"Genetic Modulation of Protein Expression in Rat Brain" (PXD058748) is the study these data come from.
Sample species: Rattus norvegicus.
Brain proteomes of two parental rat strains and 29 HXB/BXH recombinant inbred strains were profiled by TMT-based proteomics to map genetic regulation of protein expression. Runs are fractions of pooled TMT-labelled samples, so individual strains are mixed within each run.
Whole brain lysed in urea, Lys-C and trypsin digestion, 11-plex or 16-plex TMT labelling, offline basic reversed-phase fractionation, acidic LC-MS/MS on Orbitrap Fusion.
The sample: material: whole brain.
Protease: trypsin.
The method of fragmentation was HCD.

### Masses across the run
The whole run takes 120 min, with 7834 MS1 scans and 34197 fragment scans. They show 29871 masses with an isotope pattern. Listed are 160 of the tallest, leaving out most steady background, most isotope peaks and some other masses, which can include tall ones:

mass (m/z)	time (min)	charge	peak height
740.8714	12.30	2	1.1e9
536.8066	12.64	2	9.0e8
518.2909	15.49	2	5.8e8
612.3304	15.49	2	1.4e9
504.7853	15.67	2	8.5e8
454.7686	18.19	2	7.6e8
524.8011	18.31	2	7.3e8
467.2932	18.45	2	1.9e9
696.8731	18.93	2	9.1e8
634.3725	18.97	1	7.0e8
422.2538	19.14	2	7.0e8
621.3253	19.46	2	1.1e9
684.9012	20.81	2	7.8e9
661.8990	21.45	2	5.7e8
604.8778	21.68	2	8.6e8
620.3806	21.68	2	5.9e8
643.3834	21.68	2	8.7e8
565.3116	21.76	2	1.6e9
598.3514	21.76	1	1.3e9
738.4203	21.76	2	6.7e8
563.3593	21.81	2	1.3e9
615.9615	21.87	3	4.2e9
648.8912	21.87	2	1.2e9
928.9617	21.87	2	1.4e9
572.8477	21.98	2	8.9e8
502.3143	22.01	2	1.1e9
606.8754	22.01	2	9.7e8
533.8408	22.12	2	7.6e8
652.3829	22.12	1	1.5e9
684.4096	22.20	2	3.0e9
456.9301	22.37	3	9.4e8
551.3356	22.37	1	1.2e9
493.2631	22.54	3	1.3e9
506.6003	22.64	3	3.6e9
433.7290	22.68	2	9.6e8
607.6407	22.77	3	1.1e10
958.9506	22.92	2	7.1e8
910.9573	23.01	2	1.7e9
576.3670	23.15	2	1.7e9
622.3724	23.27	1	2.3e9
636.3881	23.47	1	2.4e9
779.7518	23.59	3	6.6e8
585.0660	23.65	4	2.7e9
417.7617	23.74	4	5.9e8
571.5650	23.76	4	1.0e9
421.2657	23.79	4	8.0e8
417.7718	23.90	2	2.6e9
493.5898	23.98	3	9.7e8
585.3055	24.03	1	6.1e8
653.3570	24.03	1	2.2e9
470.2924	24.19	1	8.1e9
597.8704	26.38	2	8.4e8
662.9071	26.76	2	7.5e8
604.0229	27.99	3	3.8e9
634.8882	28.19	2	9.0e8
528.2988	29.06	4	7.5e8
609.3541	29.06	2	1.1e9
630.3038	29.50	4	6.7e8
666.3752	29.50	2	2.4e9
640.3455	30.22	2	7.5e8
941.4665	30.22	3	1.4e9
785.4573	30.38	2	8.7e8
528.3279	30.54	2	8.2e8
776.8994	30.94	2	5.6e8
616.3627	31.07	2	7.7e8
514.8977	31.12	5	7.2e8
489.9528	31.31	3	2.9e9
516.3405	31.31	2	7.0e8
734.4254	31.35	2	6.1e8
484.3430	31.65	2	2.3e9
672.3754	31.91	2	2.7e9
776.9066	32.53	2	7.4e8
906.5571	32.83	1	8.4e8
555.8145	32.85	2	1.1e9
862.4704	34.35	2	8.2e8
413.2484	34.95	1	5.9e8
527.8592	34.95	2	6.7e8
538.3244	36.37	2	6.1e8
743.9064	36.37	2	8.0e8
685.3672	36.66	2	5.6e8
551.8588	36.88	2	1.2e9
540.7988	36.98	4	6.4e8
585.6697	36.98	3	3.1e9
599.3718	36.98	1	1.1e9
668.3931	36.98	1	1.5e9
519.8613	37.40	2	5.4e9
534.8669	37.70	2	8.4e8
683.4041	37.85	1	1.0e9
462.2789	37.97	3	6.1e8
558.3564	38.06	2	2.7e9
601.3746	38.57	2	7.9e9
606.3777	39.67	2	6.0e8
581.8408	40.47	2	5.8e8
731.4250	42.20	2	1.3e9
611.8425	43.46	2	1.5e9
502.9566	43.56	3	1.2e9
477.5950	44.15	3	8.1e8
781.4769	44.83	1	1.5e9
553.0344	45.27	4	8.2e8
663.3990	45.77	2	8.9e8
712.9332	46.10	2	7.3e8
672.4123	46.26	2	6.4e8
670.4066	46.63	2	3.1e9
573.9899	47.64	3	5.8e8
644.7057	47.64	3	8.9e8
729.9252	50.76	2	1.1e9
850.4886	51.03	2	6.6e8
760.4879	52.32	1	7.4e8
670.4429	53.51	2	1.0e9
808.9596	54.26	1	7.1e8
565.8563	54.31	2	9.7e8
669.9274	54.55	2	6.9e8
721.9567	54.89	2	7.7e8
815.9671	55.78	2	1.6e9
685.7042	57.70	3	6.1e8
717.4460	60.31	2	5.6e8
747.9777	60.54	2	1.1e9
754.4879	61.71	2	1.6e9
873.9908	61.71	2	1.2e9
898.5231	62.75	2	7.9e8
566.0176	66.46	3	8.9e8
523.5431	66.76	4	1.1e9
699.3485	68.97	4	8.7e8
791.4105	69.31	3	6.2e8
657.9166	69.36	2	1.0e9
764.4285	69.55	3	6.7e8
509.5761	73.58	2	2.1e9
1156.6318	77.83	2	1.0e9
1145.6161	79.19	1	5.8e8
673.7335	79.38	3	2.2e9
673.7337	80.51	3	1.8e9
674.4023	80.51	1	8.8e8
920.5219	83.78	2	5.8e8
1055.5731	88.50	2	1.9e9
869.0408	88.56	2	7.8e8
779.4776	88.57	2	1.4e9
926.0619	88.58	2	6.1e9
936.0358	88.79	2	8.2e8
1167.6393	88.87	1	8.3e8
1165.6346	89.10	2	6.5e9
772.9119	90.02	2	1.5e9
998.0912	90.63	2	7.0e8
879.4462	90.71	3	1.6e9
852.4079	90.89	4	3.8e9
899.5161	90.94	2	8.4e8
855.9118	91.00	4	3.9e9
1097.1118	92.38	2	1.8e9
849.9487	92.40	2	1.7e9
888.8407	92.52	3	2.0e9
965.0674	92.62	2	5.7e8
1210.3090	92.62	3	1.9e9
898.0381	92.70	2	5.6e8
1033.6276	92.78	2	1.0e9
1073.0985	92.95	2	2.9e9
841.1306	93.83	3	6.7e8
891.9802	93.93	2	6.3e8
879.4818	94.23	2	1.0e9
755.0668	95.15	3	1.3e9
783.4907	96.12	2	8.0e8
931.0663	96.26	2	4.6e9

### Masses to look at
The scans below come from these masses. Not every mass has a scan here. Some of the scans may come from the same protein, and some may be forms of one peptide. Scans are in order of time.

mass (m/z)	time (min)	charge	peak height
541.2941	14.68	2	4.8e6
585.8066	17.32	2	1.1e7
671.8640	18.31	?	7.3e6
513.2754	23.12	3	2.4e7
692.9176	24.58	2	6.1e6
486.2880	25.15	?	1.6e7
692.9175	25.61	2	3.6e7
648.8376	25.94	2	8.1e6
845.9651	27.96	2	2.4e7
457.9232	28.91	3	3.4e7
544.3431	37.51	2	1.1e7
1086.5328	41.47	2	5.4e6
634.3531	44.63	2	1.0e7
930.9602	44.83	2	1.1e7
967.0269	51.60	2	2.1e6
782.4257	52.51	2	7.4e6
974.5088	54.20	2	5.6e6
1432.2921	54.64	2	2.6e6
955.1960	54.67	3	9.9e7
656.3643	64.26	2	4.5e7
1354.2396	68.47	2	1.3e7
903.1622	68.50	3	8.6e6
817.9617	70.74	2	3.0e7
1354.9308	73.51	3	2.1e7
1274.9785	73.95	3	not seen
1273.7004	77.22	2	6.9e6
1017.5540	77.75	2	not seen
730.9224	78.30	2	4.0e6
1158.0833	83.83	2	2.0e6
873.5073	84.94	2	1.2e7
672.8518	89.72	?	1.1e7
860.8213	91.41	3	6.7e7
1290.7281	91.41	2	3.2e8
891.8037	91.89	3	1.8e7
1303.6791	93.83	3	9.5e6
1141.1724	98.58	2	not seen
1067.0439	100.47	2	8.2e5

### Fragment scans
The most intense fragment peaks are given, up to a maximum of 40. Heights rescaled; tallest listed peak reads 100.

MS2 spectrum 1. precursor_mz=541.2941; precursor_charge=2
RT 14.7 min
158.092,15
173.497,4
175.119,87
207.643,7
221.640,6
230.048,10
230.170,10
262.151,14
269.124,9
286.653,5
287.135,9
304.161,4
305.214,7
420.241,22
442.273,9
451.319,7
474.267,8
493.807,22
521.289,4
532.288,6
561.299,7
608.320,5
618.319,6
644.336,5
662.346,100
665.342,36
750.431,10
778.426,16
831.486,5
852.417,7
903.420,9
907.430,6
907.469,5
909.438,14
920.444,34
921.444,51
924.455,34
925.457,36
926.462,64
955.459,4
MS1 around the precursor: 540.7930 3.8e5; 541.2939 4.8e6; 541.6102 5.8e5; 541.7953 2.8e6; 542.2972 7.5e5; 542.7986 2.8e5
Peak identities: 175.119 y1; 304.161 y2; 474.267 y4; 561.299 y5; 662.346 y6; 420.241 b1; 521.289 b2; 608.320 b3; 665.342 b4; 778.426 b5; 907.469 b6; 158.092 y1-NH3; 287.135 y2-NH3; 644.336 y6-H2O; 750.431 a5; 532.288 precursor-H2O^2+; 305.214 whole tag
Suggested sequence: [TMTpro]-DTSGLER, probability 99%
Source protein: Pinin (Pnn, D3ZAY8)

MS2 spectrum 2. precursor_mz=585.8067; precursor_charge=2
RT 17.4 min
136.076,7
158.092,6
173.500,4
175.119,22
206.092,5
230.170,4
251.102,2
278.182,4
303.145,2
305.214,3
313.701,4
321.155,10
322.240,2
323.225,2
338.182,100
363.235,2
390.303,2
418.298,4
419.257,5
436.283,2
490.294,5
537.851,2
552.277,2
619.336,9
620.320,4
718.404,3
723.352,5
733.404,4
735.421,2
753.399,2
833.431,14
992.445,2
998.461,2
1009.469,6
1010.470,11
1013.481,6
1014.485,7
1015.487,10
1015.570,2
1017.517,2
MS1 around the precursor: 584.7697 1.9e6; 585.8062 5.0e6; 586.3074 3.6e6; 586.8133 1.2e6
Peak identities: 175.119 y1; 338.182 y2; 552.277 y4; 419.257 b1; 490.294 b2; 619.336 b3; 718.404 b4; 833.431 b5; 158.092 y1-NH3; 321.155 y2-NH3; 136.076 Imm-Y; 305.214 whole tag
Suggested sequence: [TMTpro]-NAEVDYR, probability 99%
Source protein: Cadherin 10 (Cdh10, F1LR98)

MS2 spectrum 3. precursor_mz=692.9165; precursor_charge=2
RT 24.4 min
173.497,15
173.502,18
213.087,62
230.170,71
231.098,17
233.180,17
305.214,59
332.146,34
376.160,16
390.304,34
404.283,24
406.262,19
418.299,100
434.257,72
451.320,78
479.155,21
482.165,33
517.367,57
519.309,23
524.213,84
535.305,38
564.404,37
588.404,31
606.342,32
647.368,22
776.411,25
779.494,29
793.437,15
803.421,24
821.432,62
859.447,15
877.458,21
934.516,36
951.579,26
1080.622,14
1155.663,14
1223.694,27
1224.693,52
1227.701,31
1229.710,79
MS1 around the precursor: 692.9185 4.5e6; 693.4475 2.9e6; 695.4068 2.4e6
Peak identities: 451.320 y1; 564.404 y2; 779.494 y4; 951.579 y6; 434.257 b1; 535.305 b2; 606.342 b3; 821.432 b5; 934.516 b6; 803.421 b5-H2O; 406.262 a1; 793.437 a5; 305.214 whole tag
Suggested sequence: [TMTpro]-ETASQLK[TMTpro], probability 95%
Source protein: Lysosome membrane protein 2 (Scarb2, P27615)

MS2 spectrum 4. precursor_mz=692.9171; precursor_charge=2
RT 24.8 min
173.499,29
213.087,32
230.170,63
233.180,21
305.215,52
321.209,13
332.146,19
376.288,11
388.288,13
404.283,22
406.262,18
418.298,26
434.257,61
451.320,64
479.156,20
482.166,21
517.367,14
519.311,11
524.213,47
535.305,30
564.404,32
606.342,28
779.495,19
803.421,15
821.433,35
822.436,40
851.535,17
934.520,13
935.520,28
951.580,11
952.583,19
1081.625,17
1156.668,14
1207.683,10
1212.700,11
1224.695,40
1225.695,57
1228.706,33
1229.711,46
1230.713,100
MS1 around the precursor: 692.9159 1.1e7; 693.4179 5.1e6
Same precursor as scan 3 and at about the same time. The peaks in common include that scan's b2, b3, b5, b6, y1, y2, y4 and y6.
Peak identities: 451.320 y1; 564.404 y2; 779.495 y4; 951.580 y6; 434.257 b1; 535.305 b2; 606.342 b3; 821.433 b5; 934.520 b6; 803.421 b5-H2O; 406.262 a1; 305.215 whole tag
Suggested sequence: [TMTpro]-ETASQLK[TMTpro], probability 95%
Source protein: Lysosome membrane protein 2 (Scarb2, P27615)

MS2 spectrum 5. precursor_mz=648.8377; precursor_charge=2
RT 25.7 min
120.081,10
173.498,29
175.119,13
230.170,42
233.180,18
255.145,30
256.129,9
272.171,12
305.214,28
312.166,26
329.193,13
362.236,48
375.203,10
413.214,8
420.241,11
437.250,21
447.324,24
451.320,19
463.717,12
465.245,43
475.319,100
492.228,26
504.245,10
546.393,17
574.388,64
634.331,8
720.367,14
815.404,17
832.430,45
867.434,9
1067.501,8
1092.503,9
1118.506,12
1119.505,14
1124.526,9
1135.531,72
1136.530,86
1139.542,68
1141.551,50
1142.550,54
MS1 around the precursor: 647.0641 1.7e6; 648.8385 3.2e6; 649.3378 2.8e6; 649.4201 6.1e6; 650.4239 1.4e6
Peak identities: 175.119 y1; 272.171 y2; 329.193 y3; 634.331 y6; 832.430 y8; 465.245 b1; 720.367 b4; 867.434 b5; 255.145 y2-NH3; 312.166 y3-NH3; 413.214 y4-NH3; 815.404 y8-NH3; 437.250 a1; 256.129 internal PTG; 504.245 internal PTGFT; 120.081 Imm-F; 305.214 whole tag
Suggested sequence: [TMTpro]-C[Carbamidomethyl]PTGFTGPR, probability 99%
Source protein: Prolow-density lipoprotein receptor-related protein 1 (Lrp1, G3V928)

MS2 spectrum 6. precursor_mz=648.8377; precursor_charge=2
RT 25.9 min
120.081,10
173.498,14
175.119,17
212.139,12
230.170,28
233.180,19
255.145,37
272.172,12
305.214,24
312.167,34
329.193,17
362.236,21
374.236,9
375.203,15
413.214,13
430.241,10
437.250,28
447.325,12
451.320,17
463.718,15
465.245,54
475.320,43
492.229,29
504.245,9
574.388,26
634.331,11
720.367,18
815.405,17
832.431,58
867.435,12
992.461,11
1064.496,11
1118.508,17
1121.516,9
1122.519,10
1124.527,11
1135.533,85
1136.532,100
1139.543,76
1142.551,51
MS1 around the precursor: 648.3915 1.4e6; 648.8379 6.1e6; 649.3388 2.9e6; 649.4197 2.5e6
The same precursor as scan 5 and at about the same time. The peaks in common include that scan's b1, b4, b5, y1, y2, y3, y6 and y8.
Peak identities: 175.119 y1; 272.172 y2; 329.193 y3; 430.241 y4; 634.331 y6; 832.431 y8; 465.245 b1; 720.367 b4; 867.435 b5; 255.145 y2-NH3; 312.167 y3-NH3; 413.214 y4-NH3; 815.405 y8-NH3; 437.250 a1; 504.245 internal PTGFT; 120.081 Imm-F; 305.214 whole tag
Suggested sequence: [TMTpro]-C[Carbamidomethyl]PTGFTGPR, probability 99%
Source protein: Prolow-density lipoprotein receptor-related protein 1 (Lrp1, G3V928)

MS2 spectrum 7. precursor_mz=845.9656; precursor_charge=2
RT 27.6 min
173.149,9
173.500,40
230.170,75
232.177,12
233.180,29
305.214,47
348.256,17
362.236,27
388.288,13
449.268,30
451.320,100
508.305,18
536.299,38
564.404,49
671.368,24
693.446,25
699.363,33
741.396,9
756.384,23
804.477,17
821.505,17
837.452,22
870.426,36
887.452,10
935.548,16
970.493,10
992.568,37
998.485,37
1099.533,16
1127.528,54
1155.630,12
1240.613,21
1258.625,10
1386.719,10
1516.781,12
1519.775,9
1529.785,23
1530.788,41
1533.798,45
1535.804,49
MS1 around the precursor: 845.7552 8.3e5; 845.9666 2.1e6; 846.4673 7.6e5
Peak identities: 451.320 y1; 564.404 y2; 693.446 y3; 821.505 y4; 935.548 y5; 992.568 y6; 1155.630 y7; 362.236 b1; 449.268 b2; 536.299 b3; 699.363 b4; 756.384 b5; 870.426 b6; 998.485 b7; 1127.528 b8; 1240.613 b9; 804.477 y4-NH3; 508.305 a3; 671.368 a4; 970.493 a7; 1099.533 a8; 837.452 precursor-NH3^2+; 305.214 whole tag
Suggested sequence: [TMTpro]-GSSYGNQELK[TMTpro], probability 99%
Source protein: 1-acylglycerol-3-phosphate O-acyltransferase 3 (Predicted), isoform CRA_b (Agpat3, A6JK33)

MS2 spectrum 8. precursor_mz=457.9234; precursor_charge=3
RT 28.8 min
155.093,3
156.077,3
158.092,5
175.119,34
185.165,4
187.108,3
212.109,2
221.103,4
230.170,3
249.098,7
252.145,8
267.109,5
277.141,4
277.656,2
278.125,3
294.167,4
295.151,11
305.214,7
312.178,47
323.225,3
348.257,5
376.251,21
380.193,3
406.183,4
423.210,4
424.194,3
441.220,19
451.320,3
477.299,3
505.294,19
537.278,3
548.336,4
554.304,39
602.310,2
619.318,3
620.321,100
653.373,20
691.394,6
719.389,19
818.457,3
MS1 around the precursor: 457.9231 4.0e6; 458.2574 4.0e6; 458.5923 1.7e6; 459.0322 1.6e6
Peak identities: 175.119 y1; 312.178 y2; 441.220 y3; 554.304 y4; 277.656 y4^2+; 653.373 y5; 376.251 b1; 505.294 b2; 620.321 b3; 719.389 b4; 818.457 b5; 158.092 y1-NH3; 294.167 y2-H2O; 295.151 y2-NH3; 423.210 y3-H2O; 424.194 y3-NH3; 212.109 y3-H2O^2+; 537.278 y4-NH3; 602.310 b3-H2O; 348.257 a1; 477.299 a2; 691.394 a4; 249.098 internal EH-H2O; 267.109 internal EH; 380.193 internal LEH; 305.214 whole tag
Suggested sequence: [TMTpro]-AEDVVLEHR, probability 99%
Source protein: Chitinase domain-containing protein 1 (Chid1, A0JPQ9)

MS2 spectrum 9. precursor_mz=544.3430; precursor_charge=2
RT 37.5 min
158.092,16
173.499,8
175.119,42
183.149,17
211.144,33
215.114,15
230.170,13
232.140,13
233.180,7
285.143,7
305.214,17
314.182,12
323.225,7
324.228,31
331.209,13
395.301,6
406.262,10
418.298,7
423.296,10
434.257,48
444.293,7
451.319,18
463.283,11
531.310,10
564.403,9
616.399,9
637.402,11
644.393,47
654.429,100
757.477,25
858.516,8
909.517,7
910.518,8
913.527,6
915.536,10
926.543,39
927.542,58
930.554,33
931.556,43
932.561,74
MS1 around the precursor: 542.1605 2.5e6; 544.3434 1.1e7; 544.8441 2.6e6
Peak identities: 175.119 y1; 232.140 y2; 331.209 y3; 444.293 y4; 654.429 y6; 434.257 b1; 531.310 b2; 644.393 b3; 757.477 b4; 158.092 y1-NH3; 215.114 y2-NH3; 314.182 y3-NH3; 637.402 y6-NH3; 406.262 a1; 616.399 a3; 183.149 internal PL-CO; 211.144 internal PL; 324.228 internal PLI; 423.296 internal PLIV; 305.214 whole tag
Suggested sequence: [TMTpro]-EPLIVGR, probability 60%; [TMTpro]-EPILVGR, probability 40%
Source protein: cysteine--tRNA ligase (Cars2, A0A8I5ZXZ9)

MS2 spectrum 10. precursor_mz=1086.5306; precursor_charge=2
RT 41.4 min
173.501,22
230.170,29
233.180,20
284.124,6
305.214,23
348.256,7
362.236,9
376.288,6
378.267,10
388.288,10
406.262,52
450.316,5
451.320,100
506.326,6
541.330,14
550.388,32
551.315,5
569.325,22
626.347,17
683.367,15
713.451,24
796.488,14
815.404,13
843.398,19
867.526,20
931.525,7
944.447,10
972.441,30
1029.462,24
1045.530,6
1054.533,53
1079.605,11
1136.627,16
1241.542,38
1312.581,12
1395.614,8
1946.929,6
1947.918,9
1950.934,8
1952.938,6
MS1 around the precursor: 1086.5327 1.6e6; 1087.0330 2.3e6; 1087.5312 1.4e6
Peak identities: 451.320 y1; 550.388 y2; 713.451 y3; 931.525 y5; 406.262 b1; 569.325 b2; 626.347 b3; 683.367 b4; 843.398 b5; 972.441 b6; 1029.462 b7; 1241.542 b9; 1312.581 b10; 796.488 y4-CH4SO; 867.526 y5-CH4SO; 1079.605 y7-CH4SO; 1136.627 y8-CH4SO; 551.315 b2-H2O; 1395.614 b11-CH4SO; 378.267 a1; 541.330 a2; 815.404 a5; 944.447 a6; 1054.533 precursor-CH4SO^2+; 284.124 internal EGP; 305.214 whole tag
Suggested sequence: [TMTpro]-TYGGC[Carbamidomethyl]EGPDAM[Oxidation]YVK[TMTpro], probability 99%
Source protein: Elongin-C (Eloc, P83941)

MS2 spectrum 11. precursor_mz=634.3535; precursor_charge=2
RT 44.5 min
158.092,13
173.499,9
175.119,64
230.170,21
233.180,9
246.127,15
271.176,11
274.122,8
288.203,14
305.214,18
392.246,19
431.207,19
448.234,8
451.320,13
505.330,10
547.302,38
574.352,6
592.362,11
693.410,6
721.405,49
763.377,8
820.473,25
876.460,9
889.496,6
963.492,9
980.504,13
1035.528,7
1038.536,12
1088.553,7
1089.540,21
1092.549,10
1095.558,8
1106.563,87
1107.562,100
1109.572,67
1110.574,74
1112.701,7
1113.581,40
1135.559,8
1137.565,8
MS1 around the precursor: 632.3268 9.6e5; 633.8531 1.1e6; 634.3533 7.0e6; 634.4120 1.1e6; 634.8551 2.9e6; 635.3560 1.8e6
Peak identities: 175.119 y1; 288.203 y2; 448.234 y3; 547.302 y4; 763.377 y6; 876.460 y7; 392.246 b1; 505.330 b2; 592.362 b3; 721.405 b4; 820.473 b5; 980.504 b6; 158.092 y1-NH3; 271.176 y2-NH3; 431.207 y3-NH3; 574.352 b3-H2O; 693.410 a4; 305.214 whole tag
Suggested sequence: [TMTpro]-SLSEVC[Carbamidomethyl]LR, probability 99%
Source protein: Proline-rich transmembrane protein 3 (Prrt3, D3ZWQ0)

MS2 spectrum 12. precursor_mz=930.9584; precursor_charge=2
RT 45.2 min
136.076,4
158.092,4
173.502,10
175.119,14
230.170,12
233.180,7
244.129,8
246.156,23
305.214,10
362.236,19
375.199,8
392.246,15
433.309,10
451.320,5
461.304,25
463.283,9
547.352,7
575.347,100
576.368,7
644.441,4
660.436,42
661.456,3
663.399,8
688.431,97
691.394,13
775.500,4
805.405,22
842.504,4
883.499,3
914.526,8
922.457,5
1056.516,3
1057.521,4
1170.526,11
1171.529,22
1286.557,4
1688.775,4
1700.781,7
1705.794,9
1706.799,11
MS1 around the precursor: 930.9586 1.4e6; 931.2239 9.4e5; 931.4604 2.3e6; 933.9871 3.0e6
Peak identities: 175.119 y1; 246.156 y2; 375.199 y3; 805.405 y7; 1170.526 y10; 392.246 b1; 463.283 b2; 576.368 b3; 691.394 b4; 1056.516 b7; 158.092 y1-NH3; 663.399 a4; 136.076 Imm-Y; 305.214 whole tag; 1057.521 b7 M+1
Suggested sequence: [TMTpro]-SAIDYSDSTLEEAR, probability 99%
Source protein: cysteine--tRNA ligase (Cars2, A0A8I5ZXZ9)

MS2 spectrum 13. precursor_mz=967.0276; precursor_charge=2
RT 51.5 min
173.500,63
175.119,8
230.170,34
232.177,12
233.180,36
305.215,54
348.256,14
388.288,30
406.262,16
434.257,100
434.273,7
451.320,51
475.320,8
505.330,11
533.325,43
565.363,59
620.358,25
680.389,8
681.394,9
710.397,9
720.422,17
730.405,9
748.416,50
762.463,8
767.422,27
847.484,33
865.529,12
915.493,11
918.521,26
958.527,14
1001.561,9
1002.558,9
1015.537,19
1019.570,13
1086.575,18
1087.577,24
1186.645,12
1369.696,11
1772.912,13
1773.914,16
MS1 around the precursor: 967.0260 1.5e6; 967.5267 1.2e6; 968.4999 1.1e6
Peak identities: 451.320 y1; 565.363 y2; 680.389 y3; 767.422 y4; 1015.537 y6; 1086.575 y7; 434.257 b1; 533.325 b2; 620.358 b3; 748.416 b4; 847.484 b5; 918.521 b6; 1019.570 b7; 730.405 b4-H2O; 1001.561 b7-H2O; 406.262 a1; 505.330 a2; 720.422 a4; 305.215 whole tag; 1002.558 b7-H2O M+1; 1087.577 y7 M+1
Suggested sequence: [TMTpro]-EVSQVATFSDNK[TMTpro], probability 99%
Source protein: Neutrophilic granule protein (Predicted) (Ngp, A6I3E3)

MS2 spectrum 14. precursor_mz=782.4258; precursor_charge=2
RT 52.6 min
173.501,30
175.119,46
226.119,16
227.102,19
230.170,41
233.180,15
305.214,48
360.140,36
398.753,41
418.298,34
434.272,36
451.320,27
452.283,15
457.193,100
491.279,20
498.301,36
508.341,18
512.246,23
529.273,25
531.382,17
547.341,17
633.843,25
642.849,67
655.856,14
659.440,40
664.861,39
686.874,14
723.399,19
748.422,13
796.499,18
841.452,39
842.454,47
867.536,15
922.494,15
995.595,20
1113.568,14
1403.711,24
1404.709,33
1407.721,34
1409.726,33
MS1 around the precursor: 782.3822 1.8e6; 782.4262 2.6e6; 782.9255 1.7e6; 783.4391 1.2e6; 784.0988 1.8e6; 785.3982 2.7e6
Peak identities: 175.119 y1; 529.273 y4; 841.452 y7; 452.283 b1; 723.399 b4; 922.494 b6; 512.246 y4-NH3; 305.214 whole tag
Suggested sequence: [TMTpro]-FGVDQALPQER, probability 99%
Source protein: Disco-interacting protein 2 homolog C (Dip2c, D3ZZB0)

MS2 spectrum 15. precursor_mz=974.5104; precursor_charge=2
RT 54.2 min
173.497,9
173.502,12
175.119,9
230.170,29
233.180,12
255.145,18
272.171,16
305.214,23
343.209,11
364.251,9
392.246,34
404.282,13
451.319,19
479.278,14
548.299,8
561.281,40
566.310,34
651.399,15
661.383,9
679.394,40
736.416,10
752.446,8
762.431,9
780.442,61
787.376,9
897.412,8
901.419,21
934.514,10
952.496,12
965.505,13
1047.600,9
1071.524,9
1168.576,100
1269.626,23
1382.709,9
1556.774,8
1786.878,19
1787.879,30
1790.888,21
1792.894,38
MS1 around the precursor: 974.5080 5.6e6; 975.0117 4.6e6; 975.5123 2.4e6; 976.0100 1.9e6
Peak identities: 175.119 y1; 272.171 y2; 343.209 y3; 561.281 y5; 787.376 y7; 901.419 y9; 1071.524 y11; 1168.576 y12; 1269.626 y13; 1382.709 y14; 1556.774 y16; 392.246 b1; 479.278 b2; 566.310 b3; 679.394 b4; 780.442 b5; 934.514 b7; 1047.600 b8; 255.145 y2-NH3; 548.299 b3-H2O; 661.383 b4-H2O; 762.431 b5-H2O; 364.251 a1; 651.399 a4; 752.446 a5; 965.505 precursor-H2O^2+; 305.214 whole tag
Suggested sequence: [TMTpro]-SSSLTPGLGGPESMAPR, probability 99%
Source protein: Shisa family member 7 (Shisa7, D3ZPJ0)

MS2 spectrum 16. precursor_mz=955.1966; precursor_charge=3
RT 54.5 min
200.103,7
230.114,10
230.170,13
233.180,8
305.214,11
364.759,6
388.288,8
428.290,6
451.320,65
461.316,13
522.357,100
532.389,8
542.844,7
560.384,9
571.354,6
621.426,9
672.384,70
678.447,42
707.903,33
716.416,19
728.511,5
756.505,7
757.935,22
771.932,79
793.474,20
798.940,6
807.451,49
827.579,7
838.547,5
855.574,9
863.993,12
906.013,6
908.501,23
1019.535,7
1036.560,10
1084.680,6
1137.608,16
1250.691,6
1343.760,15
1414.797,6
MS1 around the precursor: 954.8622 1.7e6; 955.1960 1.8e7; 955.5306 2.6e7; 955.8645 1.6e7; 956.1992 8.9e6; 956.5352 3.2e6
Peak identities: 451.320 y1; 522.357 y2; 621.426 y3; 678.447 y4; 793.474 y5; 908.501 y6; 1036.560 y7; 1137.608 y8; 1250.691 y9; 461.316 b1; 560.384 b2; 756.505 b4; 855.574 b5; 428.290 b5^2+; 1084.680 b7; 542.844 b7^2+; 571.354 b8^2+; 1343.760 b10; 672.384 b10^2+; 1414.797 b11; 707.903 b11^2+; 771.932 b12^2+; 807.451 b13^2+; 863.993 b14^2+; 1019.535 y7-NH3; 838.547 b5-NH3; 798.940 b13-NH3^2+; 532.389 a2; 728.511 a4; 827.579 a5; 200.103 internal AQ; 230.114 internal TQ; 305.214 whole tag
Suggested sequence: [TMTpro]-RVPVVTQGSDAQALTQDDGVAK[TMTpro], probability 99%
Source protein: Complement C3 (C3, P01026)

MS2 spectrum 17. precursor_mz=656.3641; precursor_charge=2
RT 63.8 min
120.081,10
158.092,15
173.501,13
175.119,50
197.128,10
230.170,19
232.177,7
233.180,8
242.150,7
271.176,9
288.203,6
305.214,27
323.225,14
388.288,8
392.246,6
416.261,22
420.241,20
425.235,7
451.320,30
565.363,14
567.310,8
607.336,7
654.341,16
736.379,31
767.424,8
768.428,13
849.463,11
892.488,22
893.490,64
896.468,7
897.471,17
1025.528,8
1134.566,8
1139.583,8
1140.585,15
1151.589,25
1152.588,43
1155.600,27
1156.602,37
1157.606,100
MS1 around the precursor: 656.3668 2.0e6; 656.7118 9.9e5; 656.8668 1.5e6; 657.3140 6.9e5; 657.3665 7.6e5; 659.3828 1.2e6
Peak identities: 175.119 y1; 288.203 y2; 416.261 y3; 892.488 y7; 420.241 b1; 567.310 b2; 654.341 b3; 767.424 b4; 896.468 b5; 158.092 y1-NH3; 271.176 y2-NH3; 392.246 a1; 120.081 Imm-F; 305.214 whole tag
Suggested sequence: [TMTpro]-DFSLEQLR, probability 99%
Source protein: Membrane-associated progesterone receptor component 2 (Pgrmc2, Q5XIU9)

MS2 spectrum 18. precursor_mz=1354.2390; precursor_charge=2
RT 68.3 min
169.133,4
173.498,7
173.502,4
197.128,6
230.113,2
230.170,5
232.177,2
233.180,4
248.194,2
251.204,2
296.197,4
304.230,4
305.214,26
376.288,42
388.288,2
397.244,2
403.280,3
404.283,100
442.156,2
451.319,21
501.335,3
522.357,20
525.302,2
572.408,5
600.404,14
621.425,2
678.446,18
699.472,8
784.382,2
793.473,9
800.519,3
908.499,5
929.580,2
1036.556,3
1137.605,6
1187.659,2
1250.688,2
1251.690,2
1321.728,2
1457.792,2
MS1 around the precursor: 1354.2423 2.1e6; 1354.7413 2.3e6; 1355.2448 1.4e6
Compared with scan 16, this peptide measures about 156.10 Da lighter. The peaks in common include that scan's y2, y3, y4, y5, y6, y7, y8 and y9. Moved by the same mass: that scan's b2 to 404.283 (b1 here), b4 to 600.404 (b3 here), b5 to 699.472 (b4 here), b10 to 1187.659 (b9 here).
Peak identities: 451.319 y1; 522.357 y2; 621.425 y3; 678.446 y4; 793.473 y5; 908.499 y6; 1036.556 y7; 1137.605 y8; 1250.688 y9; 1321.728 y10; 404.283 b1; 501.335 b2; 600.404 b3; 699.472 b4; 800.519 b5; 1187.659 b9; 1457.792 b12; 376.288 a1; 572.408 a3; 169.133 internal PV-CO; 197.128 internal PV; 230.113 internal TQ; 296.197 internal PVV; 397.244 internal PVVT; 525.302 internal PVVTQ; 305.214 whole tag; 1251.690 y9 M+1
Suggested sequence: [TMTpro]-VPVVTQGSDAQALTQDDGVAK[TMTpro], probability 99%
Source protein: Complement C3 (C3, P01026)

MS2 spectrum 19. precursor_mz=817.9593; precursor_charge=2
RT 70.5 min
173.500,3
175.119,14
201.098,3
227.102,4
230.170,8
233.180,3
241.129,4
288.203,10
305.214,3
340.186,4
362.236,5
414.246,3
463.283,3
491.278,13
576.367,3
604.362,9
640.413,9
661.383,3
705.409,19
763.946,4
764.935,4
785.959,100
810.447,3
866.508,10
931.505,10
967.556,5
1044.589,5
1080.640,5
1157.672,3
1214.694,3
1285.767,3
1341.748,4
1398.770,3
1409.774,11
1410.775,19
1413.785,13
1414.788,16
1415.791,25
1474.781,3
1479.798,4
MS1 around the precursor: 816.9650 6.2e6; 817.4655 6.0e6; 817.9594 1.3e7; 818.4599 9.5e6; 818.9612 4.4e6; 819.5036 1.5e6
Peak identities: 175.119 y1; 362.236 b1; 491.278 b2; 604.362 b3; 705.409 b4; 931.505 b6; 1044.589 b7; 1157.672 b8; 1214.694 b9; 414.246 y4-CH4SO; 640.413 y6-CH4SO; 866.508 y8-CH4SO; 967.556 y9-CH4SO; 1080.640 y10-CH4SO; 463.283 a2; 576.367 a3; 785.959 precursor-CH4SO^2+; 340.186 internal PEL; 305.214 whole tag
Suggested sequence: [TMTpro]-GEITPELLGVM[Oxidation]R, probability 99%
Source protein: Guanine nucleotide-binding protein G(z) subunit alpha (Gnaz, P19627)

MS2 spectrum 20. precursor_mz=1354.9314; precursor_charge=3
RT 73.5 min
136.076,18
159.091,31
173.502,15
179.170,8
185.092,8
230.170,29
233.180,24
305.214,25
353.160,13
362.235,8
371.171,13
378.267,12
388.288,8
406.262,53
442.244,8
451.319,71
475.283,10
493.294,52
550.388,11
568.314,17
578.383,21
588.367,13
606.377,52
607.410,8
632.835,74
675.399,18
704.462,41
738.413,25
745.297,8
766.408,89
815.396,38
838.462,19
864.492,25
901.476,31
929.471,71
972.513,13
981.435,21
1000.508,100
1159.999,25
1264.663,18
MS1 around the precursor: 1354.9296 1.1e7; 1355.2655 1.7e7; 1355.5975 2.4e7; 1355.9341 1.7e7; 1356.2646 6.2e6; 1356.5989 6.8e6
Peak identities: 451.319 y1; 550.388 y2; 607.410 y3; 704.462 y4; 864.492 y5; 568.314 y7^2+; 1264.663 y8; 632.835 y8^2+; 815.396 y11^2+; 981.435 y14^2+; 1159.999 y18^2+; 406.262 b1; 493.294 b2; 606.377 b3; 766.408 b4; 929.471 b5; 1000.508 b6; 475.283 b2-H2O; 588.367 b3-H2O; 378.267 a1; 578.383 a3; 738.413 a4; 901.476 a5; 972.513 a6; 185.092 internal PS; 353.160 internal PSW-H2O; 371.171 internal PSW; 745.297 internal PSWVC[Carbamidomethyl]D; 136.076 Imm-Y; 159.091 Imm-W; 305.214 whole tag
Suggested sequence: [TMTpro]-TSLC[Carbamidomethyl]YAPSWVC[Carbamidomethyl]DGANDC[Carbamidomethyl]GDYSDERDC[Carbamidomethyl]PGVK[TMTpro], probability 99%
Source protein: Prolow-density lipoprotein receptor-related protein 1 (Lrp1, G3V928)

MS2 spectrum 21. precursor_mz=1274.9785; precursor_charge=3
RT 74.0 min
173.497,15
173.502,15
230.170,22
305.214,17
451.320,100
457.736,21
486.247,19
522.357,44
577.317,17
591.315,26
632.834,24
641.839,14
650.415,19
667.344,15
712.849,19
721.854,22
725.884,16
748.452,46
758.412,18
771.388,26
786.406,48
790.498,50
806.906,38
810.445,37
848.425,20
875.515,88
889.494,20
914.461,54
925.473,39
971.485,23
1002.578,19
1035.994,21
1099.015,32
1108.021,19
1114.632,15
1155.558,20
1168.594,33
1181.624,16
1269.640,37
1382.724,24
Peak identities: 451.320 y1; 522.357 y2; 650.415 y3; 810.445 y4; 925.473 y5; 1168.594 y8; 1269.640 y9; 1382.724 y10; 786.406 b5; 914.461 b6; 457.736 b6^2+; 971.485 b7; 486.247 b7^2+; 1181.624 b9; 591.315 b9^2+; 641.839 b10^2+; 721.854 b11^2+; 771.388 b12^2+; 806.906 b13^2+; 1035.994 b17^2+; 1108.021 b19^2+; 632.834 b10-H2O^2+; 712.849 b11-H2O^2+; 848.425 b14-H2O^2+; 1099.015 b19-H2O^2+; 1155.558 b20-H2O^2+; 758.412 a5; 305.214 whole tag
Suggested sequence: [TMTpro]-GTEGHQGPLTC[Carbamidomethyl]VATNQDGSLILTGSVDC[Carbamidomethyl]QAK[TMTpro], probability 99%
Source protein: Angio-associated, migratory cell protein (Aamp, G3V7V2)

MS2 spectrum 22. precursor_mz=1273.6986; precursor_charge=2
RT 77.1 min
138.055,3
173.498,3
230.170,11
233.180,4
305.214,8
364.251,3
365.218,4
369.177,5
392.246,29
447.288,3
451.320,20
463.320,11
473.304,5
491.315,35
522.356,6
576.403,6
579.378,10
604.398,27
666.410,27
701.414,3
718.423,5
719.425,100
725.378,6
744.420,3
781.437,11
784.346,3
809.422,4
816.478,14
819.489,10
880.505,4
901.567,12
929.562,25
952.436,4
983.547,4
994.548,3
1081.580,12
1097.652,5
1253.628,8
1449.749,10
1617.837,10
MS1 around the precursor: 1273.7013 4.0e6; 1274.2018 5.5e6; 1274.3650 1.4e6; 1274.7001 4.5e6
Peak identities: 451.320 y1; 522.356 y2; 579.378 y3; 666.410 y4; 781.437 y5; 880.505 y6; 994.548 y7; 1081.580 y8; 1253.628 y10; 1449.749 y12; 725.378 y12^2+; 1617.837 y14; 809.422 y14^2+; 392.246 b1; 491.315 b2; 604.398 b3; 719.425 b4; 816.478 b5; 929.562 b6; 1097.652 b8; 473.304 b2-H2O; 701.414 b4-H2O; 364.251 a1; 463.320 a2; 576.403 a3; 901.567 a6; 365.218 internal PAPV; 369.177 internal PVGD; 305.214 whole tag
Suggested sequence: [TMTpro]-SVIDPIPAPVGDSNVDSGAK[TMTpro], probability 99%
Source protein: Serine/threonine-protein kinase PAK 2 (Pak2, Q64303)

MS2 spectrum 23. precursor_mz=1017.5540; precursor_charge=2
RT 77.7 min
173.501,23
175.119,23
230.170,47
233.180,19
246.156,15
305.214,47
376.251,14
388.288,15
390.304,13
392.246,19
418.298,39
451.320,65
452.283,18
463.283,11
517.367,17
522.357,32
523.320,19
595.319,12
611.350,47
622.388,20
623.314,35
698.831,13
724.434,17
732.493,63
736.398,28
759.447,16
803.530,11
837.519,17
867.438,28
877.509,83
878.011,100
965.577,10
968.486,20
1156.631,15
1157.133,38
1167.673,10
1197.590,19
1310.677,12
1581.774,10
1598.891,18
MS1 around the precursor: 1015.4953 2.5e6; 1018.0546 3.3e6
Peak identities: 451.320 y1; 611.350 y2; 724.434 y3; 837.519 y4; 965.577 y5; 1167.673 y7; 392.246 b1; 463.283 b2; 623.314 b3; 736.398 b4; 867.438 b5; 968.486 b6; 1197.590 b8; 1310.677 b9; 595.319 a3; 305.214 whole tag
Suggested sequence: [TMTpro]-SAC[Carbamidomethyl]LMTTQLIC[Carbamidomethyl]K[TMTpro], probability 99%
Source protein: Disco-interacting protein 2 homolog C (Dip2c, D3ZZB0)

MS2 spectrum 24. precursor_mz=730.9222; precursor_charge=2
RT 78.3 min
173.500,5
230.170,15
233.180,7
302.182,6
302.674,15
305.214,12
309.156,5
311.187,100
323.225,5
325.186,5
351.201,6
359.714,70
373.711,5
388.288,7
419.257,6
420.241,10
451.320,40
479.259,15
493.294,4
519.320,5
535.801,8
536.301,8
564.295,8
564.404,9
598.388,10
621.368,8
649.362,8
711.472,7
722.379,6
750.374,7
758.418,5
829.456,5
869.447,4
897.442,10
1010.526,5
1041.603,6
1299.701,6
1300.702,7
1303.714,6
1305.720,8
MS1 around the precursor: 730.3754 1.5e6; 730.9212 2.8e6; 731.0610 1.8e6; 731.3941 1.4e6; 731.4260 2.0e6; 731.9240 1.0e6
Peak identities: 451.320 y1; 564.404 y2; 711.472 y3; 1041.603 y6; 420.241 b1; 564.295 b3; 750.374 b4; 897.442 b5; 1010.526 b6; 536.301 a3; 722.379 a4; 869.447 a5; 305.214 whole tag
Suggested sequence: [TMTpro]-DGSWFLK[TMTpro], probability 99%
Source protein: Disks large-associated protein 2 (Dlgap2, P97837)

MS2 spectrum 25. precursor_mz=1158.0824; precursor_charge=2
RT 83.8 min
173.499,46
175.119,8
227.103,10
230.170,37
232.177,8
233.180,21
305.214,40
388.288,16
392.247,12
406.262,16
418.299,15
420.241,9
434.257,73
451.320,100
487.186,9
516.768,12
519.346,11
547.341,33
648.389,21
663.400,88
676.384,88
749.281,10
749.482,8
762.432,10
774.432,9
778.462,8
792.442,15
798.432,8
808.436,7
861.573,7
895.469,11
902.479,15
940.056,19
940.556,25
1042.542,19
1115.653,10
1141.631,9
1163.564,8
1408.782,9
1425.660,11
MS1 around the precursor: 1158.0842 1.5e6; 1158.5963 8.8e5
Peak identities: 451.320 y1; 663.400 y3; 792.442 y4; 434.257 b1; 547.341 b2; 676.384 b3; 902.479 b5; 774.432 y4-H2O; 406.262 a1; 519.346 a2; 648.389 a3; 227.103 internal EP; 487.186 internal EPEM; 749.281 internal PEMEFD; 305.214 whole tag
Suggested sequence: [TMTpro]-ELEPEMEFDVEPDK[TMTpro], probability 99%
Source protein: Pinin (Pnn, D3ZAY8)

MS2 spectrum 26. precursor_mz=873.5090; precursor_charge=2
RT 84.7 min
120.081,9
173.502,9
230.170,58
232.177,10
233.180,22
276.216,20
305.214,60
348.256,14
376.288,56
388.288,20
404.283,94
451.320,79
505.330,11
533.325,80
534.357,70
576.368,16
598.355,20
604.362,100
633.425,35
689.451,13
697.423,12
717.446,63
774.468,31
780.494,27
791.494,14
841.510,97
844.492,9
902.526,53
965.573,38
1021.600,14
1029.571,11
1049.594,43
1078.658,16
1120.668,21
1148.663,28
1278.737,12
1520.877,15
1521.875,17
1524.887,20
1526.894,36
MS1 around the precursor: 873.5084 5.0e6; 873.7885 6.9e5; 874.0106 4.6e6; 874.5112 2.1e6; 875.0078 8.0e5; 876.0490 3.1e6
Peak identities: 451.320 y1; 598.355 y2; 697.423 y3; 844.492 y4; 1029.571 y6; 404.283 b1; 533.325 b2; 604.362 b3; 717.446 b4; 774.468 b5; 902.526 b6; 1049.594 b7; 1148.663 b8; 534.357 y2-CH4SO; 633.425 y3-CH4SO; 780.494 y4-CH4SO; 965.573 y6-CH4SO; 1078.658 y7-CH4SO; 1278.737 y9-CH4SO; 376.288 a1; 505.330 a2; 576.368 a3; 689.451 a4; 1021.600 a7; 1120.668 a8; 841.510 precursor-CH4SO^2+; 120.081 Imm-F; 305.214 whole tag
Suggested sequence: [TMTpro]-VEALGQFVM[Oxidation]K[TMTpro], probability 99%
Source protein: Guanine nucleotide-binding protein subunit beta-5 (Gnb5, P62882)

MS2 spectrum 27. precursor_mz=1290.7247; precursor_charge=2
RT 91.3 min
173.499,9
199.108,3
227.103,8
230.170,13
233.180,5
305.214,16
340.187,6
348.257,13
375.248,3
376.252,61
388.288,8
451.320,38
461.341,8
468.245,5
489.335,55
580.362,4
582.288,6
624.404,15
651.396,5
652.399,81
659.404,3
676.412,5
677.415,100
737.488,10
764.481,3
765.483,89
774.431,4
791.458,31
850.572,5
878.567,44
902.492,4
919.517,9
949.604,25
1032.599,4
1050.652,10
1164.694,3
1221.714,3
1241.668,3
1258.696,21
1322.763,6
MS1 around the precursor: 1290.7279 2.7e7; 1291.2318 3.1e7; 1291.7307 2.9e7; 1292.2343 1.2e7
Peak identities: 451.320 y1; 580.362 y2; 677.415 y3; 791.458 y4; 919.517 y5; 1032.599 y6; 1258.696 y8; 376.252 b1; 489.335 b2; 652.399 b3; 765.483 b4; 878.567 b5; 949.604 b6; 1050.652 b7; 1164.694 b8; 1221.714 b9; 1322.763 b10; 659.404 y3-H2O; 774.431 y4-NH3; 902.492 y5-NH3; 1241.668 y8-NH3; 348.257 a1; 461.341 a2; 624.404 a3; 737.488 a4; 850.572 a5; 199.108 internal TP; 227.103 internal PE; 340.187 internal PEL; 468.245 internal PELQ; 582.288 internal PELQN; 305.214 whole tag
Suggested sequence: [TMTpro]-ALYLIATNGTPELQNPEK[TMTpro], probability 99%
Source protein: Serine/threonine-protein kinase PAK 2 (Pak2, Q64303) (or a close relative)

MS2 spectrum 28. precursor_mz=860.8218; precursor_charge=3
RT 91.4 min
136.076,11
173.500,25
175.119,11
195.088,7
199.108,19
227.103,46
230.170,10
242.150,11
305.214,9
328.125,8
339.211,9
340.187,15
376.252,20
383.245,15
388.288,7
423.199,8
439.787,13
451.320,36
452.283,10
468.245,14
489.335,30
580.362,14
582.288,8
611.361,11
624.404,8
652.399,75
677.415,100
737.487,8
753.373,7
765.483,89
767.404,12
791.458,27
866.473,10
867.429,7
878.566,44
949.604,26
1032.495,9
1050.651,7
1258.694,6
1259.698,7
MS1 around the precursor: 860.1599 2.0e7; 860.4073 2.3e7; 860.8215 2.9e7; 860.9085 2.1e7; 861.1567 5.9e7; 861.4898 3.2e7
The same neutral mass as scan 27, in a different charge state and at about the same time. Shared peaks include scan 27's b5, b6, b7, y1, y2, y3, y4 and y8.
Peak identities: 451.320 y1; 580.362 y2; 677.415 y3; 339.211 y3^2+; 791.458 y4; 1258.694 y8; 376.252 b1; 489.335 b2; 652.399 b3; 765.483 b4; 878.566 b5; 949.604 b6; 1050.651 b7; 624.404 a3; 737.487 a4; 199.108 internal TP; 227.103 internal PE; 242.150 internal LQ; 340.187 internal PEL; 468.245 internal PELQ; 582.288 internal PELQN; 136.076 Imm-Y; 305.214 whole tag; 1259.698 y8 M+1
Suggested sequence: [TMTpro]-ALYLIATNGTPELQNPEK[TMTpro], probability 99%
Source protein: Serine/threonine-protein kinase PAK 2 (Pak2, Q64303) (or a close relative)

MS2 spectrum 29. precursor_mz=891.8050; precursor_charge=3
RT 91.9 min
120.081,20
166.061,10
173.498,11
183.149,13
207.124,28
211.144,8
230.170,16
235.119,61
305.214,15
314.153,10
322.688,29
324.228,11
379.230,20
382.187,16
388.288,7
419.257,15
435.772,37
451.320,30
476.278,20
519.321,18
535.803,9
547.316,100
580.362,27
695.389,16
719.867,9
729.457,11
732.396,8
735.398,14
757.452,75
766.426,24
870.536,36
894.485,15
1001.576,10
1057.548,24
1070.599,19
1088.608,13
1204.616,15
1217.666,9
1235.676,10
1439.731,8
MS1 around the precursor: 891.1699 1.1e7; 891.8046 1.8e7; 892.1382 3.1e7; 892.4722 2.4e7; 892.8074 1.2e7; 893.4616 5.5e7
Peak identities: 451.320 y1; 580.362 y2; 695.389 y3; 766.426 y4; 894.485 y5; 1057.548 y6; 1204.616 y7; 719.867 y9^2+; 419.257 b1; 476.278 b2; 547.316 b3; 757.452 b5; 870.536 b6; 1001.576 b7; 1088.608 b8; 1235.676 b9; 735.398 b11^2+; 1070.599 b8-H2O; 1217.666 b9-H2O; 519.321 a3; 729.457 a5; 183.149 internal PI-CO; 207.124 internal PH-CO; 211.144 internal PI; 235.119 internal PH; 324.228 internal PII; 382.187 internal FPH; 120.081 Imm-F; 305.214 whole tag
Suggested sequence: [TMTpro]-NGAPIIMSFPHFYQADEK[TMTpro], probability 99%
Source protein: Lysosome membrane protein 2 (Scarb2, P27615)

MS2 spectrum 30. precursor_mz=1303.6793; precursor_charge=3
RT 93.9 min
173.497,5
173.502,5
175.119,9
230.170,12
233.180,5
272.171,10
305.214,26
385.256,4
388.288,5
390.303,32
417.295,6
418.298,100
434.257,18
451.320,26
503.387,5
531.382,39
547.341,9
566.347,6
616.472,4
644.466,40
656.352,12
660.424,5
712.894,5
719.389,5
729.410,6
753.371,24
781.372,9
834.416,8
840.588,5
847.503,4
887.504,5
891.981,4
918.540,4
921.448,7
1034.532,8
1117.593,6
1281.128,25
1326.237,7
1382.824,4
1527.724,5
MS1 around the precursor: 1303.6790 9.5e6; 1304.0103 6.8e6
Peak identities: 175.119 y1; 272.171 y2; 385.256 y3; 847.503 y7; 918.540 y8; 418.298 b1; 390.303 a1; 305.214 whole tag
Suggested sequence: [TMTpro]-LPPTAGLEDLQIHSQQEEEQSEVQAYSVLLPR, probability 60%
Source protein: Adhesion G-protein coupled receptor G1 (Adgrg1, Q8K3V3), if the peptide is right

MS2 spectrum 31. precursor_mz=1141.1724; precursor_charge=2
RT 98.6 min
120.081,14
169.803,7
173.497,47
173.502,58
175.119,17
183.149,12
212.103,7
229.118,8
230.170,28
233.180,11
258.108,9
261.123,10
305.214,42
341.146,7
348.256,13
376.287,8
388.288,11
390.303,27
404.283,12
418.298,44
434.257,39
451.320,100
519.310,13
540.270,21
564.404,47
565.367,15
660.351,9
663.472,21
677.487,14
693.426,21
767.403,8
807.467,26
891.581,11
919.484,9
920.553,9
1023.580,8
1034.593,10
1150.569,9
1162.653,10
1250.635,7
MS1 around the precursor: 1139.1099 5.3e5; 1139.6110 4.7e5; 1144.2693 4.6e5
Peak identities: 451.320 y1; 564.404 y2; 663.472 y3; 891.581 y5; 418.298 b1; 565.367 b2; 693.426 b3; 807.467 b4; 920.553 b5; 1034.593 b6; 1162.653 b8; 390.303 a1; 229.118 internal LD; 120.081 Imm-F; 305.214 whole tag
Suggested sequence: [TMTpro]-IFQNLNGALDEVVLK[TMTpro], probability 99%
Source protein: Multifunctional procollagen lysine hydroxylase and glycosyltransferase LH3 (Plod3, Q5U367)

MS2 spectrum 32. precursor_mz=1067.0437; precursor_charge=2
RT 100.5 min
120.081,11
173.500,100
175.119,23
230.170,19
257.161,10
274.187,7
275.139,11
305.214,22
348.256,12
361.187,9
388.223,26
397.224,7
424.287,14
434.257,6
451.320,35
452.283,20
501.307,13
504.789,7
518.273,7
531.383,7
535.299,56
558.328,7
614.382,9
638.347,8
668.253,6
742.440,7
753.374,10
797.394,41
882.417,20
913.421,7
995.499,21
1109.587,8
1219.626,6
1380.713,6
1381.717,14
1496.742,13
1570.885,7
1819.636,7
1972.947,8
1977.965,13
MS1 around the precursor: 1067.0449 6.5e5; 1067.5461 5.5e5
Peak identities: 175.119 y1; 274.187 y2; 535.299 y4; 797.394 y6; 1380.713 y11; 452.283 b1; 638.347 b3; 753.374 b4; 882.417 b5; 995.499 b6; 257.161 y2-NH3; 518.273 y4-NH3; 424.287 a1; 361.187 internal NFV; 120.081 Imm-F; 305.214 whole tag
Suggested sequence: [TMTpro]-FADDELIIDFDNFVR, probability 99%
Source protein: Calpain-2 catalytic subunit (Capn2, Q07009)

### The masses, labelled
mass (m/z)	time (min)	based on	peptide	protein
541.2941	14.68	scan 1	[TMTpro]-DTSGLER	Pnn
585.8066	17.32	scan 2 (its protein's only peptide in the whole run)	[TMTpro]-NAEVDYR	Cdh10 (rests on one peptide)
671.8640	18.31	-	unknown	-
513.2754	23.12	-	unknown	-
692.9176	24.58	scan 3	[TMTpro]-ETASQLK[TMTpro]	Scarb2
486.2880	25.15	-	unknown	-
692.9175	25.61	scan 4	[TMTpro]-ETASQLK[TMTpro]	Scarb2
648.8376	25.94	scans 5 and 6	[TMTpro]-C[Carbamidomethyl]PTGFTGPR	Lrp1
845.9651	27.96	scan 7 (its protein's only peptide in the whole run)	[TMTpro]-GSSYGNQELK[TMTpro]	Agpat3 (rests on one peptide)
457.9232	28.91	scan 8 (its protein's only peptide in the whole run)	[TMTpro]-AEDVVLEHR	Chid1 (rests on one peptide)
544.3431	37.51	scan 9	[TMTpro]-EPLIVGR (I or L uncertain)	Cars2
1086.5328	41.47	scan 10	[TMTpro]-TYGGC[Carbamidomethyl]EGPDAM[Oxidation]YVK[TMTpro]	Eloc
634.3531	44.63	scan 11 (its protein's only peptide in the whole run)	[TMTpro]-SLSEVC[Carbamidomethyl]LR	Prrt3 (rests on one peptide)
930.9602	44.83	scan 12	[TMTpro]-SAIDYSDSTLEEAR	Cars2
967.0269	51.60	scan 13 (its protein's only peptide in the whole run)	[TMTpro]-EVSQVATFSDNK[TMTpro]	Ngp (rests on one peptide)
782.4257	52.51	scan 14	[TMTpro]-FGVDQALPQER	Dip2c
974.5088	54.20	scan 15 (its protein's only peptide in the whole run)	[TMTpro]-SSSLTPGLGGPESMAPR	Shisa7 (rests on one peptide)
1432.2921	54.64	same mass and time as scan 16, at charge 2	[TMTpro]-RVPVVTQGSDAQALTQDDGVAK[TMTpro]	C3
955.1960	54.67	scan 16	[TMTpro]-RVPVVTQGSDAQALTQDDGVAK[TMTpro]	C3
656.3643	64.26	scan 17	[TMTpro]-DFSLEQLR	Pgrmc2
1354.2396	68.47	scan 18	[TMTpro]-VPVVTQGSDAQALTQDDGVAK[TMTpro]	C3
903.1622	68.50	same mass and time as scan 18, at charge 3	[TMTpro]-VPVVTQGSDAQALTQDDGVAK[TMTpro]	C3
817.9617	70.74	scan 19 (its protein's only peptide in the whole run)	[TMTpro]-GEITPELLGVM[Oxidation]R	Gnaz (rests on one peptide)
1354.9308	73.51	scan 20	[TMTpro]-TSLC[Carbamidomethyl]YAPSWVC[Carbamidomethyl]DGANDC[Carbamidomethyl]GDYSDERDC[Carbamidomethyl]PGVK[TMTpro]	Lrp1
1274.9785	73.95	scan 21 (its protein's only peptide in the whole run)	[TMTpro]-GTEGHQGPLTC[Carbamidomethyl]VATNQDGSLILTGSVDC[Carbamidomethyl]QAK[TMTpro]	Aamp (rests on one peptide)
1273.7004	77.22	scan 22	[TMTpro]-SVIDPIPAPVGDSNVDSGAK[TMTpro]	Pak2
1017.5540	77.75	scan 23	[TMTpro]-SAC[Carbamidomethyl]LMTTQLIC[Carbamidomethyl]K[TMTpro]	Dip2c
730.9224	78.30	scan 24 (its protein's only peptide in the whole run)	[TMTpro]-DGSWFLK[TMTpro]	Dlgap2 (rests on one peptide)
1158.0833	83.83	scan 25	[TMTpro]-ELEPEMEFDVEPDK[TMTpro]	Pnn
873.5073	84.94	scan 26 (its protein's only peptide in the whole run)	[TMTpro]-VEALGQFVM[Oxidation]K[TMTpro]	Gnb5 (rests on one peptide)
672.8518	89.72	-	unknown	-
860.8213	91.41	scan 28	[TMTpro]-ALYLIATNGTPELQNPEK[TMTpro]	Pak2 (or a close relative)
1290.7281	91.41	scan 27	[TMTpro]-ALYLIATNGTPELQNPEK[TMTpro]	Pak2 (or a close relative)
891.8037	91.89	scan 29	[TMTpro]-NGAPIIMSFPHFYQADEK[TMTpro]	Scarb2
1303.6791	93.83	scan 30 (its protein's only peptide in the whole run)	[TMTpro]-LPPTAGLEDLQIHSQQEEEQSEVQAYSVLLPR (uncertain)	Adgrg1, if the peptide is right (rests on one peptide)
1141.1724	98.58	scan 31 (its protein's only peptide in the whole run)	[TMTpro]-IFQNLNGALDEVVLK[TMTpro]	Plod3 (rests on one peptide)
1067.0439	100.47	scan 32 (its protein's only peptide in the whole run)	[TMTpro]-FADDELIIDFDNFVR	Capn2 (rests on one peptide)

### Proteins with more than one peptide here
- Scans 1 and 25: 2 peptides of Pinin (Pnn, D3ZAY8). These scans cover residues 423-436 and 668-674 of its 729 residues.
- Scans 3, 4 and 29: 2 peptides of Lysosome membrane protein 2 (Scarb2, P27615). These scans cover residues 331-348 and 420-426 of its 478 residues.
- Scans 5, 6 and 20: 2 peptides of Prolow-density lipoprotein receptor-related protein 1 (Lrp1, G3V928). These scans cover residues 2664-2693 and 4259-4267 of its 4545 residues.
- Scans 9 and 12: 2 peptides of cysteine--tRNA ligase (Cars2, A0A8I5ZXZ9). These scans cover residues 122-128 and 410-423 of its 626 residues.
- Scans 14 and 23: 2 peptides of Disco-interacting protein 2 homolog C (Dip2c, D3ZZB0). These scans cover residues 108-118 and 1141-1152 of its 1616 residues.
- Scans 16 and 18: 2 peptides of Complement C3 (C3, P01026). These scans cover residues 386-407 of its 1663 residues.
- Scans 22, 27 and 28: 2 peptides of Serine/threonine-protein kinase PAK 2 (Pak2, Q64303). These scans cover residues 197-216 and 451-468 of its 524 residues. 1 of the peptides could also come from a close relative.